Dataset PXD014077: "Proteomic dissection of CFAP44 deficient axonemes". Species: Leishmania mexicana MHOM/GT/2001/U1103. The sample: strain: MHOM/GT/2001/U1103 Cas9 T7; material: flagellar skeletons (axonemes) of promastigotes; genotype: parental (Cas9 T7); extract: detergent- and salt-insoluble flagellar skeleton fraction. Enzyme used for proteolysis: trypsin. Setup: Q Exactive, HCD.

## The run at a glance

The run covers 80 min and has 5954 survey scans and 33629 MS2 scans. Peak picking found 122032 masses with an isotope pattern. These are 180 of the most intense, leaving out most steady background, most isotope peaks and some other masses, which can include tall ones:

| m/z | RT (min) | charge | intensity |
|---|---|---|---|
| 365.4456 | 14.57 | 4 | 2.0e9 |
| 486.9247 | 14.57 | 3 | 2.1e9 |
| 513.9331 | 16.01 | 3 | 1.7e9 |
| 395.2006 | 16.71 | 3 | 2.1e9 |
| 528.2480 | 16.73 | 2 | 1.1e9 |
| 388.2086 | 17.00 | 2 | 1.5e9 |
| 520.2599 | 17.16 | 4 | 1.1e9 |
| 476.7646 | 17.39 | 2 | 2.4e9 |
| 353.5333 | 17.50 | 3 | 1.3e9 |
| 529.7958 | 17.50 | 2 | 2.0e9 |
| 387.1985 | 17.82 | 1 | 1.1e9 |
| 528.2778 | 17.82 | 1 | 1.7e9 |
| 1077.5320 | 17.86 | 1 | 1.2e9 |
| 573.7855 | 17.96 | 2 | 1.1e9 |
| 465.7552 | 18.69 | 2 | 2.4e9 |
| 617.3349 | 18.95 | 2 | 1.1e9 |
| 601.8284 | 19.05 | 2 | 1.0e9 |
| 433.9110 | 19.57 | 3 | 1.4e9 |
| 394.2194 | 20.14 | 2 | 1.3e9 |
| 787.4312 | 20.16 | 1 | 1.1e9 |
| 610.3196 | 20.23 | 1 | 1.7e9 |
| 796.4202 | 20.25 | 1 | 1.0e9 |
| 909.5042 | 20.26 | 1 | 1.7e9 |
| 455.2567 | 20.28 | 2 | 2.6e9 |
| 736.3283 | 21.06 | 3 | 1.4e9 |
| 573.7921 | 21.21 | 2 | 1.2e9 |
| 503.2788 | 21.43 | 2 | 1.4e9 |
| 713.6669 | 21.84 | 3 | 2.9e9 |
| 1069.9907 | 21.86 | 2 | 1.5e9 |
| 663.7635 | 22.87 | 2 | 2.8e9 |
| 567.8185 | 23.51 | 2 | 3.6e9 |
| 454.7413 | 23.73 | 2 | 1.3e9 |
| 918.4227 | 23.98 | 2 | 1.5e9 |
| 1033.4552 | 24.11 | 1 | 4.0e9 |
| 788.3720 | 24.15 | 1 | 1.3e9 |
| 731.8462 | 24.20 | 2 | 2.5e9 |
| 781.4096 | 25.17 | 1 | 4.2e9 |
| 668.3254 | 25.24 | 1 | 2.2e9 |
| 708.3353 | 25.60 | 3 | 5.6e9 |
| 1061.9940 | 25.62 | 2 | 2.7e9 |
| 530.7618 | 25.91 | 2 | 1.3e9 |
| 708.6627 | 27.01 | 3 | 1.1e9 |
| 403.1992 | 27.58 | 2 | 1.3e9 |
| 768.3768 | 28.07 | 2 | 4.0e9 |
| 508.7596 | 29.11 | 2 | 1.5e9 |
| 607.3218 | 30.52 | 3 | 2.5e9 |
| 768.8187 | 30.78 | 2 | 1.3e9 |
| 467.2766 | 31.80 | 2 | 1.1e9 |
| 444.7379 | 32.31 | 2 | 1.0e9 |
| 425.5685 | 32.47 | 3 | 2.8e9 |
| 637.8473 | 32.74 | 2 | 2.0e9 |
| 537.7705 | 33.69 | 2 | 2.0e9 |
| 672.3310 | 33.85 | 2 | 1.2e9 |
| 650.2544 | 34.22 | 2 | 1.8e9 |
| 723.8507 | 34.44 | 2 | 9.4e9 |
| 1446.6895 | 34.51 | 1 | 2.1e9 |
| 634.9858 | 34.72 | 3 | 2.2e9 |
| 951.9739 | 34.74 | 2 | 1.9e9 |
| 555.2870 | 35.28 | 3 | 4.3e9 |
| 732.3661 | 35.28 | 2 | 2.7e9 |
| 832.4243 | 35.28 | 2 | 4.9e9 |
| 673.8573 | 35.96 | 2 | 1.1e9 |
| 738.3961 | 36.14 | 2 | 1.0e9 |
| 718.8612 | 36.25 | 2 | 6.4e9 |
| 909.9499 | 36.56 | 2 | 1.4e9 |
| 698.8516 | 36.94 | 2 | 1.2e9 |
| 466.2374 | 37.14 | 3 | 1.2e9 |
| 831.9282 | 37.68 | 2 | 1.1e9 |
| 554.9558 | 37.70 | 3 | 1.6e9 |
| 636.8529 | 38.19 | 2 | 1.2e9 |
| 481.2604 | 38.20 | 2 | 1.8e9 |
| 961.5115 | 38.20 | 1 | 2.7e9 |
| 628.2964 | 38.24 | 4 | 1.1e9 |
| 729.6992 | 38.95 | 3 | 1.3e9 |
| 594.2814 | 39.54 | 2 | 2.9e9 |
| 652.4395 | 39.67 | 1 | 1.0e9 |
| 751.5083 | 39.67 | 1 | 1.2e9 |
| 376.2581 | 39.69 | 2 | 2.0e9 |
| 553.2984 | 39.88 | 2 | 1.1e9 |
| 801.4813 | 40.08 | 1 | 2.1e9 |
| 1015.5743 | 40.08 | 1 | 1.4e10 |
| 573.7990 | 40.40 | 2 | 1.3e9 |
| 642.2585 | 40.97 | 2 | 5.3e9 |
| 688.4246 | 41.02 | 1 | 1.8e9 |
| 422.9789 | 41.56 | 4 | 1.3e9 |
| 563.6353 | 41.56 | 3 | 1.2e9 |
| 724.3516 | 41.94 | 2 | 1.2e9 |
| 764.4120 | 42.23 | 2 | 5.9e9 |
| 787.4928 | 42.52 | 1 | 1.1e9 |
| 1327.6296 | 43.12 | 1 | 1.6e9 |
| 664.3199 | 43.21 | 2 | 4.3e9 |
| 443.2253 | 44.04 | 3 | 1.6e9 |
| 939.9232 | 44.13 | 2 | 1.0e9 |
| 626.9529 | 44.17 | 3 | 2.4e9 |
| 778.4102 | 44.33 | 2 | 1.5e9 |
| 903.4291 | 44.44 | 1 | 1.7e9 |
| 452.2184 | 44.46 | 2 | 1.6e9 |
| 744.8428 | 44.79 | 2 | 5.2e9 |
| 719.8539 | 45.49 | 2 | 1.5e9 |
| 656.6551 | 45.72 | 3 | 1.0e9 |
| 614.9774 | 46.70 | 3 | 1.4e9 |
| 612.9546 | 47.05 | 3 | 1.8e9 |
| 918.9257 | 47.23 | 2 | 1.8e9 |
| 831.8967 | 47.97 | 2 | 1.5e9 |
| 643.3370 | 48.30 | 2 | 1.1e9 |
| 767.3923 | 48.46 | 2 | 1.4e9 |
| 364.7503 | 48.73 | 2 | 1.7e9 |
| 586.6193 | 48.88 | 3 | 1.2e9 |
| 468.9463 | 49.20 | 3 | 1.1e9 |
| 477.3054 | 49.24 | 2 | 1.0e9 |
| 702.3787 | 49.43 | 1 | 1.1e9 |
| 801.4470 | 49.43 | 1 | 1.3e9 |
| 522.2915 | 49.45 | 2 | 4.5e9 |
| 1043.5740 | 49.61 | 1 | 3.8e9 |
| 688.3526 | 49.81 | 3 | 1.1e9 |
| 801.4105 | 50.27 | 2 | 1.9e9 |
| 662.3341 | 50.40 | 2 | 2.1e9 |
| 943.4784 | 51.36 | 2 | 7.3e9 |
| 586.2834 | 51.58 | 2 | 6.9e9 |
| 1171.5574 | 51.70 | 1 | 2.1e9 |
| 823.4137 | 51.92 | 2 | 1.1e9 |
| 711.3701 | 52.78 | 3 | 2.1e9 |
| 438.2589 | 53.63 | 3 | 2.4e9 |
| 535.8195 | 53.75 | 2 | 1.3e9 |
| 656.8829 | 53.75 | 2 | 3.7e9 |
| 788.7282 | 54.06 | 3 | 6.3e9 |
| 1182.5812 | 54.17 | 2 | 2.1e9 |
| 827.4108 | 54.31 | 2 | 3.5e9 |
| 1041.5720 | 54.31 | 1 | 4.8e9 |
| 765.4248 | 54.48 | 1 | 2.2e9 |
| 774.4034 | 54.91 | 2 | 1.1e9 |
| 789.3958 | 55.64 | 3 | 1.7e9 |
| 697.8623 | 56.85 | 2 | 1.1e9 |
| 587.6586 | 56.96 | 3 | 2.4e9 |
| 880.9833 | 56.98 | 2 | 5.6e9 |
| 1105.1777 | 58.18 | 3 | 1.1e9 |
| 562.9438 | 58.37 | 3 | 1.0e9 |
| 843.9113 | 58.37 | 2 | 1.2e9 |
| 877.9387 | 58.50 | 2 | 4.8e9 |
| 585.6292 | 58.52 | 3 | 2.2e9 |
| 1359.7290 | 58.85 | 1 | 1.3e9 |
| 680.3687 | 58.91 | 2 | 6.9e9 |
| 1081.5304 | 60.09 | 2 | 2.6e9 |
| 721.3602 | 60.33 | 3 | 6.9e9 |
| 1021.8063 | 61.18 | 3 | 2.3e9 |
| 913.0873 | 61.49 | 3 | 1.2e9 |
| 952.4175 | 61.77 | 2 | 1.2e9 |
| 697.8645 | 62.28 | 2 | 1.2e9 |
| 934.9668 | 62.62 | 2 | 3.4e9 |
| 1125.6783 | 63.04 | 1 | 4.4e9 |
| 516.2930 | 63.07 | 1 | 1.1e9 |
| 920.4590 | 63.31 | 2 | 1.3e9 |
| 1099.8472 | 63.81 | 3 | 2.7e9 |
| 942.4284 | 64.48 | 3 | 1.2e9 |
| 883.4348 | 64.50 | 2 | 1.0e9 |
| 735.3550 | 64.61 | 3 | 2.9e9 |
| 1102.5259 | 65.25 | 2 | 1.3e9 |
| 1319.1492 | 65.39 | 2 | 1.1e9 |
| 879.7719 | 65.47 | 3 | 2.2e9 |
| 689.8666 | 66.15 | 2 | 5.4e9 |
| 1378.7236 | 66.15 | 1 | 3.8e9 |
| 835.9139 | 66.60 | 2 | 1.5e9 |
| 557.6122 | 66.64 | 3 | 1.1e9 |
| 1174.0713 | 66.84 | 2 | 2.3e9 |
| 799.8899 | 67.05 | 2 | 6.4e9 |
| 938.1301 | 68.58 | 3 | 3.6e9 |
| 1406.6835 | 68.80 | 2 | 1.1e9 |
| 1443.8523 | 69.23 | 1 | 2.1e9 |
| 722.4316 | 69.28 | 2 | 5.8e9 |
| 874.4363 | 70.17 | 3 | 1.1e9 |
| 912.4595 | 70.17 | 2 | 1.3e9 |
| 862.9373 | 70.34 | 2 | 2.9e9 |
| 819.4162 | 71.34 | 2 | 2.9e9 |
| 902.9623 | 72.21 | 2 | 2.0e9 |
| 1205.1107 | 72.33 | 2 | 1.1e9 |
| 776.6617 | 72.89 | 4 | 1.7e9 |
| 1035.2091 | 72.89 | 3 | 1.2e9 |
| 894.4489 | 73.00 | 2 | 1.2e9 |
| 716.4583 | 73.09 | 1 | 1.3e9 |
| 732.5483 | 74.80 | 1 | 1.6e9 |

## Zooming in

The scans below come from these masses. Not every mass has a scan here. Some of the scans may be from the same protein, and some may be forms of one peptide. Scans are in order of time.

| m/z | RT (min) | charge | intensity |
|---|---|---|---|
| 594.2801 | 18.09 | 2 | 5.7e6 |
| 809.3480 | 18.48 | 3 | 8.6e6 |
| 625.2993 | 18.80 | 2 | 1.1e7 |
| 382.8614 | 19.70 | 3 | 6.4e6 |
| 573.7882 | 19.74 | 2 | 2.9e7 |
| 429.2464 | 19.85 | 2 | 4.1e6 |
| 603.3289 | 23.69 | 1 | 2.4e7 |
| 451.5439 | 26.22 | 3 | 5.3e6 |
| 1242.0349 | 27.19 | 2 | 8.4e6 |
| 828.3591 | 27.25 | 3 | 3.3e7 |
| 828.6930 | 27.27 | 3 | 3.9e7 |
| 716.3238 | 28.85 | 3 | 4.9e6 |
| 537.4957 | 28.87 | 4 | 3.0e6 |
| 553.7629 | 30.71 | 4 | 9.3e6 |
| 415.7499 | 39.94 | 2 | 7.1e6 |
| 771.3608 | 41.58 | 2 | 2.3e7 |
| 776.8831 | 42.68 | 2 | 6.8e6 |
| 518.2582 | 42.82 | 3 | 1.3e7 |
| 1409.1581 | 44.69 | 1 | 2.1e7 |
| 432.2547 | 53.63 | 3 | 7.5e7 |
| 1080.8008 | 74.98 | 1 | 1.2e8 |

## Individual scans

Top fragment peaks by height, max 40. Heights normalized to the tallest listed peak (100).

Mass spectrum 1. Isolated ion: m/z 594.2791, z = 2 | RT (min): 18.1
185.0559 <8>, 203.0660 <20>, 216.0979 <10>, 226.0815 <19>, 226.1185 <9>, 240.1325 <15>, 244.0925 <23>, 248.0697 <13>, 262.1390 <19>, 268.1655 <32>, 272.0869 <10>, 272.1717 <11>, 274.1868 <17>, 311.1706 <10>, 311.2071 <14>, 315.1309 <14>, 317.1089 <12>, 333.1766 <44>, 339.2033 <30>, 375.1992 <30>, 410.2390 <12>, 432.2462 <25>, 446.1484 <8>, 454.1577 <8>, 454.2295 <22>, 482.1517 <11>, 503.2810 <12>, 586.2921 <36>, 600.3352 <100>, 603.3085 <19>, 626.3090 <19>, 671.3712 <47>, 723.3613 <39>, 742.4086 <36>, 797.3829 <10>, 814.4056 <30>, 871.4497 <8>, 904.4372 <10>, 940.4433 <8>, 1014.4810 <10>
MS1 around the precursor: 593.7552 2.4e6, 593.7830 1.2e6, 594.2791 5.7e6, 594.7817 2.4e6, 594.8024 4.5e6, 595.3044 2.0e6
Candidate: SDNEAAPAVADK, high
Fragment matches: 262.1390 y2, 333.1766 y3, 432.2462 y4, 503.2810 y5, 600.3352 y6, 671.3712 y7, 742.4086 y8, 871.4497 y9, 203.0660 b2, 317.1089 b3, 446.1484 b4, 185.0559 b2-H2O, 216.0979 internal NE-CO, 226.0815 internal NE-H2O, 240.1325 internal AAP, 244.0925 internal NE, 268.1655 internal PAV, 311.1706 internal AAPA, 315.1309 internal NEA, 339.2033 internal APAV, 454.2295 internal PAVAD
Probably co-isolated: RQVSDLDAER [z=2] - 375.1992 y3, 586.2921 b5, 603.3085 y5, 814.4056 b7, 904.4372 y8, 1014.4810 b9

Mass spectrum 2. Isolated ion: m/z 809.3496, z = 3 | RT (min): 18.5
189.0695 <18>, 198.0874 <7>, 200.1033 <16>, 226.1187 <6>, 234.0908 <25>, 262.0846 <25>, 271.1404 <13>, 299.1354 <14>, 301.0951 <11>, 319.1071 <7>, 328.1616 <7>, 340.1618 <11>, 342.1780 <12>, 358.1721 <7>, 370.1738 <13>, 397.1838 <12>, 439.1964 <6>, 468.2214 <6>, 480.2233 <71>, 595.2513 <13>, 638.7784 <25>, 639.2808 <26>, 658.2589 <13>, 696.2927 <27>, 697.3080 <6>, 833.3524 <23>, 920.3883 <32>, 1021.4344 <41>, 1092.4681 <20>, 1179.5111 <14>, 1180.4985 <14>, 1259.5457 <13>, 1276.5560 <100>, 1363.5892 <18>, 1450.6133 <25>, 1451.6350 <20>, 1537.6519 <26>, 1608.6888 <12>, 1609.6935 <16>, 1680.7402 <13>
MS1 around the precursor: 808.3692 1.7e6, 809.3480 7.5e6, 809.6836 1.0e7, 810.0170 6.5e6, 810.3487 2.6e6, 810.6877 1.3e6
Candidate: C[Carbamidomethyl]TGTGAGAAAASSSPSATSHTDSSMR, high
Fragment matches: 480.2233 y4, 595.2513 y5, 696.2927 y6, 833.3524 y7, 920.3883 y8, 1021.4344 y9, 1092.4681 y10, 1179.5111 y11, 1276.5560 y12, 638.7784 y12++, 1363.5892 y13, 1450.6133 y14, 1537.6519 y15, 1608.6888 y16, 262.0846 b2, 319.1071 b3, 301.0951 b3-H2O, 658.2589 b8-H2O, 234.0908 a2, 200.1033 internal AGA, 271.1404 internal AGAA, 397.1838 internal ATSH, 639.2808 y12++ isotope, 1609.6935 y16 isotope

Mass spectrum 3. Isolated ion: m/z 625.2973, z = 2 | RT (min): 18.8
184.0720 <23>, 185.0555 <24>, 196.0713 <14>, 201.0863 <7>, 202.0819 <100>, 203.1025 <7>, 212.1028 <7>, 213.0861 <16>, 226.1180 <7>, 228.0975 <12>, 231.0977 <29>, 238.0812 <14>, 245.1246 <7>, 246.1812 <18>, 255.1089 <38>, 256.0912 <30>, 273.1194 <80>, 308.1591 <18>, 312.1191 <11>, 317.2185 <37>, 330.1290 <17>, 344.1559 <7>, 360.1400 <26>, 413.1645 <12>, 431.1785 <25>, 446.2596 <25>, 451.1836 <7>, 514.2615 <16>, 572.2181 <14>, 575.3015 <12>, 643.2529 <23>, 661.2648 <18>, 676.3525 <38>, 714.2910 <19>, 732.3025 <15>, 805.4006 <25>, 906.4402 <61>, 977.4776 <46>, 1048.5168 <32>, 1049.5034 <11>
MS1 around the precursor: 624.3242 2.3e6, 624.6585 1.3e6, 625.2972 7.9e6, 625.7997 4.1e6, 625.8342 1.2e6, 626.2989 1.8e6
Candidate: NSAATETEEAVK, high
Fragment matches: 246.1812 y2, 317.2185 y3, 446.2596 y4, 575.3015 y5, 676.3525 y6, 805.4006 y7, 906.4402 y8, 977.4776 y9, 1048.5168 y10, 202.0819 b2, 273.1194 b3, 344.1559 b4, 184.0720 b2-H2O, 185.0555 b2-NH3, 255.1089 b3-H2O, 256.0912 b3-NH3, 245.1246 a3, 201.0863 internal EA, 203.1025 internal TE-CO, 213.0861 internal TE-H2O, 231.0977 internal TE, 312.1191 internal EEA-H2O, 330.1290 internal EEA, 360.1400 internal ETE, 431.1785 internal TEEA

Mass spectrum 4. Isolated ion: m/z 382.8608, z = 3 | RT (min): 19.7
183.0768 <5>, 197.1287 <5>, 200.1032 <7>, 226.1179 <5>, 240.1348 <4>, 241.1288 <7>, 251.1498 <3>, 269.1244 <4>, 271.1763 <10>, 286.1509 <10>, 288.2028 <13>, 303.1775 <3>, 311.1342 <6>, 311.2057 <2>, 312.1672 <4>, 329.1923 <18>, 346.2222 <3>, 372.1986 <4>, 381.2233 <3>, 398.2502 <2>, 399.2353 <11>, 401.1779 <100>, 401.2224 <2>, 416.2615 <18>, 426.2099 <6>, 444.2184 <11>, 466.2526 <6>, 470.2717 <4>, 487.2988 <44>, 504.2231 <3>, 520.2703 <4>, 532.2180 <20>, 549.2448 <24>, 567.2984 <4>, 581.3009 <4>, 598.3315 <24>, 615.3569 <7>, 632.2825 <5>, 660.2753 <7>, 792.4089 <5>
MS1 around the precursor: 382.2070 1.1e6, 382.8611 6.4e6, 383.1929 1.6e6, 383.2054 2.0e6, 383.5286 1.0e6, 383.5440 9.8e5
Candidate: REDMQAQLR, high
Fragment matches: 288.2028 y2, 416.2615 y3, 487.2988 y4, 615.3569 y5, 286.1509 b2, 401.1779 b3, 532.2180 b4, 660.2753 b5, 271.1763 y2-NH3, 398.2502 y3-H2O, 399.2353 y3-NH3, 470.2717 y4-NH3, 598.3315 y5-NH3, 269.1244 b2-NH3, 504.2231 a4, 632.2825 a5, 200.1032 internal QA

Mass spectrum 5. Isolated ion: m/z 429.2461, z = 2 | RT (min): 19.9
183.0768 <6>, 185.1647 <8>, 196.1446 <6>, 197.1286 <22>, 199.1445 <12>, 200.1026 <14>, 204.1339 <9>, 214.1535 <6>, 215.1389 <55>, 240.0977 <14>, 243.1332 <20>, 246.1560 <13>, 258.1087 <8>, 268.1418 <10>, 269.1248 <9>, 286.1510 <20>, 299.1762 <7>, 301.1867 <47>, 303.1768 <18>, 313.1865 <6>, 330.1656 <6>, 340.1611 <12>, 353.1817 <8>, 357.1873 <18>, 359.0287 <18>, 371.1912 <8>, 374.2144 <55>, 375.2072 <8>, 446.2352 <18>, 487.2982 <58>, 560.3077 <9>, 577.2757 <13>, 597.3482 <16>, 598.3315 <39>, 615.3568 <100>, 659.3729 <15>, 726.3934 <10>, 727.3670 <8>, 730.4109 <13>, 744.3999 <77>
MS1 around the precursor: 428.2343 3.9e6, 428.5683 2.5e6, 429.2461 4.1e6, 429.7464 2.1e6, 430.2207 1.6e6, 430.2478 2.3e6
Candidate: IEQLAQR, fairly high
Fragment matches: 303.1768 y2, 374.2144 y3, 487.2982 y4, 615.3568 y5, 744.3999 y6, 243.1332 b2, 371.1912 b3, 286.1510 y2-NH3, 357.1873 y3-NH3, 598.3315 y5-NH3, 726.3934 y6-H2O, 727.3670 y6-NH3, 353.1817 b3-H2O, 215.1389 a2, 200.1026 internal AQ, 240.0977 internal EQ-H2O, 258.1087 internal EQ, 313.1865 internal QLA

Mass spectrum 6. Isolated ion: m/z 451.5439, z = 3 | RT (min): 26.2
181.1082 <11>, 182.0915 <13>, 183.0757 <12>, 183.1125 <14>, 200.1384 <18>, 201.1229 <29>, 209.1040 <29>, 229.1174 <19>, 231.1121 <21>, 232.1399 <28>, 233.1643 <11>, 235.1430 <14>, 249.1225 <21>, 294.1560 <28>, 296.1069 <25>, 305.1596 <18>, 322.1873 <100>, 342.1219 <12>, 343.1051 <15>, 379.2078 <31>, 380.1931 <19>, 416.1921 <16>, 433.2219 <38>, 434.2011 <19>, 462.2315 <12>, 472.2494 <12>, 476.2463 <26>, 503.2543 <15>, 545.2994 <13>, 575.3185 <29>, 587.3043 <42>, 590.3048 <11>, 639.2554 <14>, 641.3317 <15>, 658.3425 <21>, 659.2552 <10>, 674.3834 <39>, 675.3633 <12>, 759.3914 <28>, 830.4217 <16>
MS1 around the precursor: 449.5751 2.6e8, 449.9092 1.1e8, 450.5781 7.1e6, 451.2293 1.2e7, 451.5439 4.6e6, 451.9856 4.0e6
Candidate: QAC[Carbamidomethyl]YATAHAFGR, high
Fragment matches: 232.1399 y2, 379.2078 y3, 587.3043 y5, 294.1560 y5++, 658.3425 y6, 759.3914 y7, 380.1931 y7++, 830.4217 y8, 433.2219 y4-NH3, 182.0915 b2-H2O, 183.0757 b2-NH3, 342.1219 b3-H2O, 343.1051 b3-NH3

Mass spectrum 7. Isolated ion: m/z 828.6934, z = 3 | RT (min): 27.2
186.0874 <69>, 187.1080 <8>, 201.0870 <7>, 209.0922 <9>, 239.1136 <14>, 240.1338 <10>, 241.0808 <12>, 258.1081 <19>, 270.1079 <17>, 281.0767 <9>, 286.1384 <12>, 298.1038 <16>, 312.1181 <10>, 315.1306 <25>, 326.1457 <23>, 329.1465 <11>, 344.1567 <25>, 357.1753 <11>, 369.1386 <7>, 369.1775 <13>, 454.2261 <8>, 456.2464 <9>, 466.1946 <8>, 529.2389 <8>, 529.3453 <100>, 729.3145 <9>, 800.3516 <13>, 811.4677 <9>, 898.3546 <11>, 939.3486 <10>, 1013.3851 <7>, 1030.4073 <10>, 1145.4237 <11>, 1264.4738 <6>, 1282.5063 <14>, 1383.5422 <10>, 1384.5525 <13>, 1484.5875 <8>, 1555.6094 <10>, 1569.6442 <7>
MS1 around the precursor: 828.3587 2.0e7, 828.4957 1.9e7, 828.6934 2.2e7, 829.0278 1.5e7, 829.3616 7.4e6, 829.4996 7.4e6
Candidate: GQEASVVDAAATTHDDDAAEGQHTS via the M+1 peak, high
Fragment matches: 344.1567 y3, 529.2389 y5, 729.3145 y7, 800.3516 y8, 1030.4073 y10, 1145.4237 y11, 1282.5063 y12, 1383.5422 y13, 1484.5875 y14, 1555.6094 y15, 186.0874 b2, 315.1306 b3, 326.1457 y3-H2O, 898.3546 y9-NH3, 1013.3851 y10-NH3, 1264.4738 y12-H2O, 298.1038 b3-NH3, 369.1386 b4-NH3, 187.1080 internal SV, 201.0870 internal EA, 239.1136 internal TH, 258.1081 internal QE, 286.1384 internal VDA, 329.1465 internal QEA, 357.1753 internal VDAA, 1384.5525 y13 isotope

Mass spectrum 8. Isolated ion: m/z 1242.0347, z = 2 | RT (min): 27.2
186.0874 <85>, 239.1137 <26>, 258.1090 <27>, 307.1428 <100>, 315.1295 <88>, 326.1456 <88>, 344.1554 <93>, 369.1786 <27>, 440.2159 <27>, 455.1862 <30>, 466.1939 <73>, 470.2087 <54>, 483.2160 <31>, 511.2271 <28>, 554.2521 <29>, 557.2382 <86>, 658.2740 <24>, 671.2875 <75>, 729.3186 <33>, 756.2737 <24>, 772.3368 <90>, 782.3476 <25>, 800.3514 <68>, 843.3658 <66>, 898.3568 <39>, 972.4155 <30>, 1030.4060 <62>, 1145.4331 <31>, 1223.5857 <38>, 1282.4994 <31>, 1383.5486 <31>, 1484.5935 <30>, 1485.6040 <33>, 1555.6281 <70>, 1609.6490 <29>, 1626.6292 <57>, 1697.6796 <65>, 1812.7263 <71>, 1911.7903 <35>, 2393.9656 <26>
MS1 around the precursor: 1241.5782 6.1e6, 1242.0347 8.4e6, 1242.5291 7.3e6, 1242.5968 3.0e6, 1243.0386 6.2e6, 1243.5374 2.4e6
Candidate: GQEASVVDAAATTHDDDAAEGQHTS, high
Fragment matches: 344.1554 y3, 658.2740 y6, 729.3186 y7, 800.3514 y8, 1030.4060 y10, 1145.4331 y11, 1282.4994 y12, 1383.5486 y13, 1484.5935 y14, 1555.6281 y15, 1697.6796 y17, 1812.7263 y18, 1911.7903 y19, 186.0874 b2, 315.1295 b3, 326.1456 y3-H2O, 511.2271 y5-H2O, 782.3476 y8-H2O, 898.3568 y9-NH3, 1609.6490 y16-NH3, 455.1862 b5-H2O, 554.2521 b6-H2O, 239.1137 internal TH, 258.1090 internal QE, 1485.6040 y14 isotope

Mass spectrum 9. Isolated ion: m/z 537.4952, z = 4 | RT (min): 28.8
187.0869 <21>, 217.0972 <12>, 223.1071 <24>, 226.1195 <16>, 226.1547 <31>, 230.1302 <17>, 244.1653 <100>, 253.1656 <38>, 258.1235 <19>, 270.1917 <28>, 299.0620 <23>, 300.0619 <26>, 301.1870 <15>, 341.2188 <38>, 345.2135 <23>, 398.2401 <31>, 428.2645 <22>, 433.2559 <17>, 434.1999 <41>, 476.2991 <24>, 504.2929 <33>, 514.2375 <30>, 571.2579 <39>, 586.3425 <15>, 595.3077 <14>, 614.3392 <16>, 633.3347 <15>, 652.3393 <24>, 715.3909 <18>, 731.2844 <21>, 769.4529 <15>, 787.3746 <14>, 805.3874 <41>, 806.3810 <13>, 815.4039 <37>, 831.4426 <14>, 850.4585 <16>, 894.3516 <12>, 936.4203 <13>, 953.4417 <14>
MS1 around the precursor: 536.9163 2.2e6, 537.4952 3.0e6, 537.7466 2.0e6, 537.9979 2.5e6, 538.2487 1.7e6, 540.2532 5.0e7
Candidate: IRYAEGDMKDEEDSYTPK, high
Fragment matches: 244.1653 y2, 345.2135 y3, 595.3077 y5, 270.1917 b2, 433.2559 b3, 504.2929 b4, 633.3347 b5, 805.3874 b7, 936.4203 b8, 226.1547 y2-H2O, 253.1656 b2-NH3, 787.3746 b7-H2O, 476.2991 a4
Probably co-isolated: RGTLWTYC[Carbamidomethyl]HGSDR [z=3] - 428.2645 b4, 434.1999 y4, 571.2579 y5, 614.3392 b5, 715.3909 b6, 731.2844 y6, 894.3516 y7

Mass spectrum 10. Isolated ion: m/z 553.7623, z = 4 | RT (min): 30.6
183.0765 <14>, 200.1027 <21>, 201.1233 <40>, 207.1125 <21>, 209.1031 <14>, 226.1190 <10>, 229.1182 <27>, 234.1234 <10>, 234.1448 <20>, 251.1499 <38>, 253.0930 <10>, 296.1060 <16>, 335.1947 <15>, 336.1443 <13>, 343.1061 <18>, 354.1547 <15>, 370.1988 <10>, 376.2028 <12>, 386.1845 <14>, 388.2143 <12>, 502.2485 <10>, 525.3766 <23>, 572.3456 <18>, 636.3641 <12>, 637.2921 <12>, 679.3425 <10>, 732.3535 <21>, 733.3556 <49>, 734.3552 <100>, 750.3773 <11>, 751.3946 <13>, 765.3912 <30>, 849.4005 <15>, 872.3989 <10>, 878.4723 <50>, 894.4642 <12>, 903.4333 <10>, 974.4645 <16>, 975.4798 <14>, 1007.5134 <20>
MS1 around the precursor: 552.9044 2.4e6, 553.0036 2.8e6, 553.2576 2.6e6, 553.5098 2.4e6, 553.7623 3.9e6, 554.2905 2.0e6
Candidate: QAC[Carbamidomethyl]YATAHAFGRENLADTSK via the M+1 peak, low
Fragment matches: 234.1448 y2, 335.1947 y3, 200.1027 b2, 750.3773 y14-NH3++, 183.0765 b2-NH3, 343.1061 b3-NH3, 872.3989 b16-H2O++

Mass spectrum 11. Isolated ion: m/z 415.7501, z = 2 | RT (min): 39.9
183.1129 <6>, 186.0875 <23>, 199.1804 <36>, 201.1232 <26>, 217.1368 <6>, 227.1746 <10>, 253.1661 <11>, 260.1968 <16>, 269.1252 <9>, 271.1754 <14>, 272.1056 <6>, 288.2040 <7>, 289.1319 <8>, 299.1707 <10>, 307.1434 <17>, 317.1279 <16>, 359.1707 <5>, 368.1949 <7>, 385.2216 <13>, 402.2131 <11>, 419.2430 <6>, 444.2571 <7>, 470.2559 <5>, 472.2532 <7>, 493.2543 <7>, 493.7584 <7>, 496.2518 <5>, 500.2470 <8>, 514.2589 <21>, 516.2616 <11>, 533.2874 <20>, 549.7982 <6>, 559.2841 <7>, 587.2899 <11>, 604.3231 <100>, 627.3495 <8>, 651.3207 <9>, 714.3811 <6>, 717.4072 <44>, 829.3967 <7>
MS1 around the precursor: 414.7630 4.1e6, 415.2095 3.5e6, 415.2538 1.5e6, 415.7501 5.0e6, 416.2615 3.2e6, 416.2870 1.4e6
Candidate: ILANMIR, fairly high
Fragment matches: 288.2040 y2, 419.2430 y3, 533.2874 y4, 604.3231 y5, 717.4072 y6, 227.1746 b2, 271.1754 y2-NH3, 402.2131 y3-NH3, 516.2616 y4-NH3, 587.2899 y5-NH3, 199.1804 a2, 186.0875 internal AN, 299.1707 internal LAN, 317.1279 internal ANM

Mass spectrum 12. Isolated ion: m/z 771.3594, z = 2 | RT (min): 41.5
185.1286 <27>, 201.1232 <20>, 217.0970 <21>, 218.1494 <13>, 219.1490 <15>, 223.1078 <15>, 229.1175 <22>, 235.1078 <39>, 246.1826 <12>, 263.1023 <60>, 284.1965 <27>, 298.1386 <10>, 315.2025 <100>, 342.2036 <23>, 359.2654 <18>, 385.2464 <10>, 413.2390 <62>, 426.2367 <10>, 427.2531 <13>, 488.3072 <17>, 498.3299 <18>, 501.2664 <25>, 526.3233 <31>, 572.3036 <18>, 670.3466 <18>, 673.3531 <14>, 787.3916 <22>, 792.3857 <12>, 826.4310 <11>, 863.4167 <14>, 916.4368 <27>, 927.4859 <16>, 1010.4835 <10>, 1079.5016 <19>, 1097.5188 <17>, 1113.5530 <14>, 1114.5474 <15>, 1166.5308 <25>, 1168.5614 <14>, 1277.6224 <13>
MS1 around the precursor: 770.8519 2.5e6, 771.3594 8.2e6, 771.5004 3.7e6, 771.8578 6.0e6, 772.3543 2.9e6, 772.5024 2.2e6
Candidate: FDLSYENTAGEPAK, high
Fragment matches: 218.1494 y2, 315.2025 y3, 501.2664 y5, 572.3036 y6, 673.3531 y7, 787.3916 y8, 916.4368 y9, 1079.5016 y10, 1166.5308 y11, 263.1023 b2, 201.1232 y2-NH3, 426.2367 y4-H2O, 235.1078 a2, 229.1175 internal DL, 298.1386 internal EPA

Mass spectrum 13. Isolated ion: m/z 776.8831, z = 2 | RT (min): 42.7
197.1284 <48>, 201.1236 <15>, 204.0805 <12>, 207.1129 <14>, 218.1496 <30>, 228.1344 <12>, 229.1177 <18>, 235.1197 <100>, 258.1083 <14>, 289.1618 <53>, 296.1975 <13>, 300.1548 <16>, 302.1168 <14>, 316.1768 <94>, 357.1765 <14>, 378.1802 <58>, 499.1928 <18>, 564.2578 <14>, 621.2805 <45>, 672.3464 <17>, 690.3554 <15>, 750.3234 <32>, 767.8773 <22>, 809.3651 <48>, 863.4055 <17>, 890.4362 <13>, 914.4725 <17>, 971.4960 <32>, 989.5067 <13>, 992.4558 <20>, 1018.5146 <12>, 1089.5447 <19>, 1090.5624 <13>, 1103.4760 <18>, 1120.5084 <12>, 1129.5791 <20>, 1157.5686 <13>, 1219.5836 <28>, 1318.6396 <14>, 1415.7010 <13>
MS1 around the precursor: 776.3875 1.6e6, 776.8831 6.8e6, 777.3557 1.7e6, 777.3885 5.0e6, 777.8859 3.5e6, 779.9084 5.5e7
Candidate: HPVVQEIEGWC[Carbamidomethyl]AK, high
Fragment matches: 218.1496 y2, 378.1802 y3, 564.2578 y4, 621.2805 y5, 750.3234 y6, 863.4055 y7, 992.4558 y8, 1120.5084 y9, 1219.5836 y10, 1318.6396 y11, 1415.7010 y12, 235.1197 b2, 690.3554 b6, 989.5067 b9, 201.1236 y2-NH3, 1103.4760 y9-NH3, 316.1768 b3-H2O, 672.3464 b6-H2O, 914.4725 b8-H2O, 971.4960 b9-H2O, 1157.5686 b10-H2O, 767.8773 parent-H2O++, 197.1284 internal PV, 228.1344 internal VQ, 258.1083 internal QE, 296.1975 internal PVV, 300.1548 internal IEG, 357.1765 internal VQE

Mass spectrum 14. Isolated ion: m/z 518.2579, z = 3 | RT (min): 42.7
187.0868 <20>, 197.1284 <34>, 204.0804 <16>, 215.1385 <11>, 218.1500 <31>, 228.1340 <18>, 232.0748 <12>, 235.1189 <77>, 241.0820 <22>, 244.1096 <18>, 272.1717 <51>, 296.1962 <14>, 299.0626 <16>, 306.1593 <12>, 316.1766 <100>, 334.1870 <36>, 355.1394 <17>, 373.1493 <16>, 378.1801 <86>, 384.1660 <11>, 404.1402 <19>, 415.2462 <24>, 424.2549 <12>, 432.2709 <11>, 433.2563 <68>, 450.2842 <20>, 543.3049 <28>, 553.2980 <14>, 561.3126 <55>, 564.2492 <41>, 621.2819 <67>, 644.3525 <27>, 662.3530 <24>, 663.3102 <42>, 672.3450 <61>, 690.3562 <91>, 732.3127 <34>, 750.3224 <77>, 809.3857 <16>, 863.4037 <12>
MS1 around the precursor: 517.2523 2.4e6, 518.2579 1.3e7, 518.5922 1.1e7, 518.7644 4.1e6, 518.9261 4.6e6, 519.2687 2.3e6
The same neutral mass as scan 13, at another charge and at about the same time. Shared peaks include that scan's b2, b6, y2, y3, y5, y6 and y7.
Candidate: HPVVQEIEGWC[Carbamidomethyl]AK, high
Fragment matches: 218.1500 y2, 378.1801 y3, 621.2819 y5, 750.3224 y6, 863.4037 y7, 235.1189 b2, 334.1870 b3, 433.2563 b4, 561.3126 b5, 690.3562 b6, 732.3127 y6-H2O, 316.1766 b3-H2O, 415.2462 b4-H2O, 543.3049 b5-H2O, 672.3450 b6-H2O, 197.1284 internal PV, 204.0804 internal C[Carbamidomethyl]A-CO, 228.1340 internal VQ, 232.0748 internal C[Carbamidomethyl]A, 244.1096 internal GW, 296.1962 internal PVV, 355.1394 internal EGW-H2O, 373.1493 internal EGW, 404.1402 internal GWC[Carbamidomethyl], 424.2549 internal PVVQ, 553.2980 internal PVVQE

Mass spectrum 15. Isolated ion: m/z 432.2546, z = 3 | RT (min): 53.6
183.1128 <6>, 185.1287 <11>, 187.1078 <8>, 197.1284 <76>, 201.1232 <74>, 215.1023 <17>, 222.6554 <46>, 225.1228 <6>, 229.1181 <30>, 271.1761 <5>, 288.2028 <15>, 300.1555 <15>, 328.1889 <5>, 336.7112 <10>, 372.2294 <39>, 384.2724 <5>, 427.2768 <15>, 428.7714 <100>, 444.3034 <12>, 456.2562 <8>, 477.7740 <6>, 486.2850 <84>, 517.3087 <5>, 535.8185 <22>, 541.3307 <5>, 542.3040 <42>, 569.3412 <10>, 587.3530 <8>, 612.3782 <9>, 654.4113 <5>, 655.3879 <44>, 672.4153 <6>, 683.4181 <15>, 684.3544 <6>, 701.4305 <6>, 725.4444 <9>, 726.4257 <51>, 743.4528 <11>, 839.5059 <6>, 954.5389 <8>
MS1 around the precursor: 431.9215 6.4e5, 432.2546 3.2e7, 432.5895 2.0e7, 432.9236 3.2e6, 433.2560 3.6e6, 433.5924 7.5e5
Candidate: unknown

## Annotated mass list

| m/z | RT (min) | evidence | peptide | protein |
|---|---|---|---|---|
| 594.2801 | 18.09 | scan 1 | SDNEAAPAVADK | AAA family ATPase (E9AMX3) |
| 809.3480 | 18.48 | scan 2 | C[Carbamidomethyl]TGTGAGAAAASSSPSATSHTDSSMR | AAA family ATPase (E9AMX3) |
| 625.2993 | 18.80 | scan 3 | NSAATETEEAVK | AAA family ATPase (E9AMX3) |
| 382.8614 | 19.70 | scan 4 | REDMQAQLR | TAX-1 (E9B6W9) |
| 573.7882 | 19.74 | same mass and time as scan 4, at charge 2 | REDMQAQLR | TAX-1 (E9B6W9) |
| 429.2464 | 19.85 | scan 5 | IEQLAQR | AAA family ATPase (E9AMX3) |
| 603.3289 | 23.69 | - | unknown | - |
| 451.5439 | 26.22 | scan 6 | QAC[Carbamidomethyl]YATAHAFGR | TAX-1 (E9B6W9) |
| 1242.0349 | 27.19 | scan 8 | GQEASVVDAAATTHDDDAAEGQHTS | TAX-1 (E9B6W9) |
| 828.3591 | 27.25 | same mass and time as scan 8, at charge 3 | GQEASVVDAAATTHDDDAAEGQHTS | TAX-1 (E9B6W9) |
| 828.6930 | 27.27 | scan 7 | GQEASVVDAAATTHDDDAAEGQHTS via the M+1 peak | TAX-1 (E9B6W9) |
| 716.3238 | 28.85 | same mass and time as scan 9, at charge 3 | IRYAEGDMKDEEDSYTPK | AAA family ATPase (E9AMX3) |
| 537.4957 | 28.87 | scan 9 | IRYAEGDMKDEEDSYTPK | AAA family ATPase (E9AMX3) |
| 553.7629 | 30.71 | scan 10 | QAC[Carbamidomethyl]YATAHAFGRENLADTSK via the M+1 peak (uncertain) | TAX-1 (E9B6W9), if the peptide is right |
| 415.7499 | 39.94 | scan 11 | ILANMIR | AAA family ATPase (E9AMX3) |
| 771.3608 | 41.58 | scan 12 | FDLSYENTAGEPAK | TAX-1 (E9B6W9) |
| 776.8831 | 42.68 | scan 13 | HPVVQEIEGWC[Carbamidomethyl]AK | TAX-1 (E9B6W9) |
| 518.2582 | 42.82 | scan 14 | HPVVQEIEGWC[Carbamidomethyl]AK | TAX-1 (E9B6W9) |
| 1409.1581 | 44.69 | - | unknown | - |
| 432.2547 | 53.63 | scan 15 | unknown | - |
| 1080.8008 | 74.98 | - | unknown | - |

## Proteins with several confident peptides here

- Scans 1, 2, 3, 5, 9 and 11: 6 peptides of AAA family ATPase (LMXM_09_1220, E9AMX3). These scans cover residues 76-87, 440-451, 516-541, 558-582 and 620-626 of its 1274 residues.
- Scans 4, 6, 7, 8, 12, 13 and 14: 5 peptides of TAX-1 (LMXM_34_4390, E9B6W9). These scans cover residues 263-271, 283-294 and 361-412 of its 412 residues. Scan 10 may belong here too.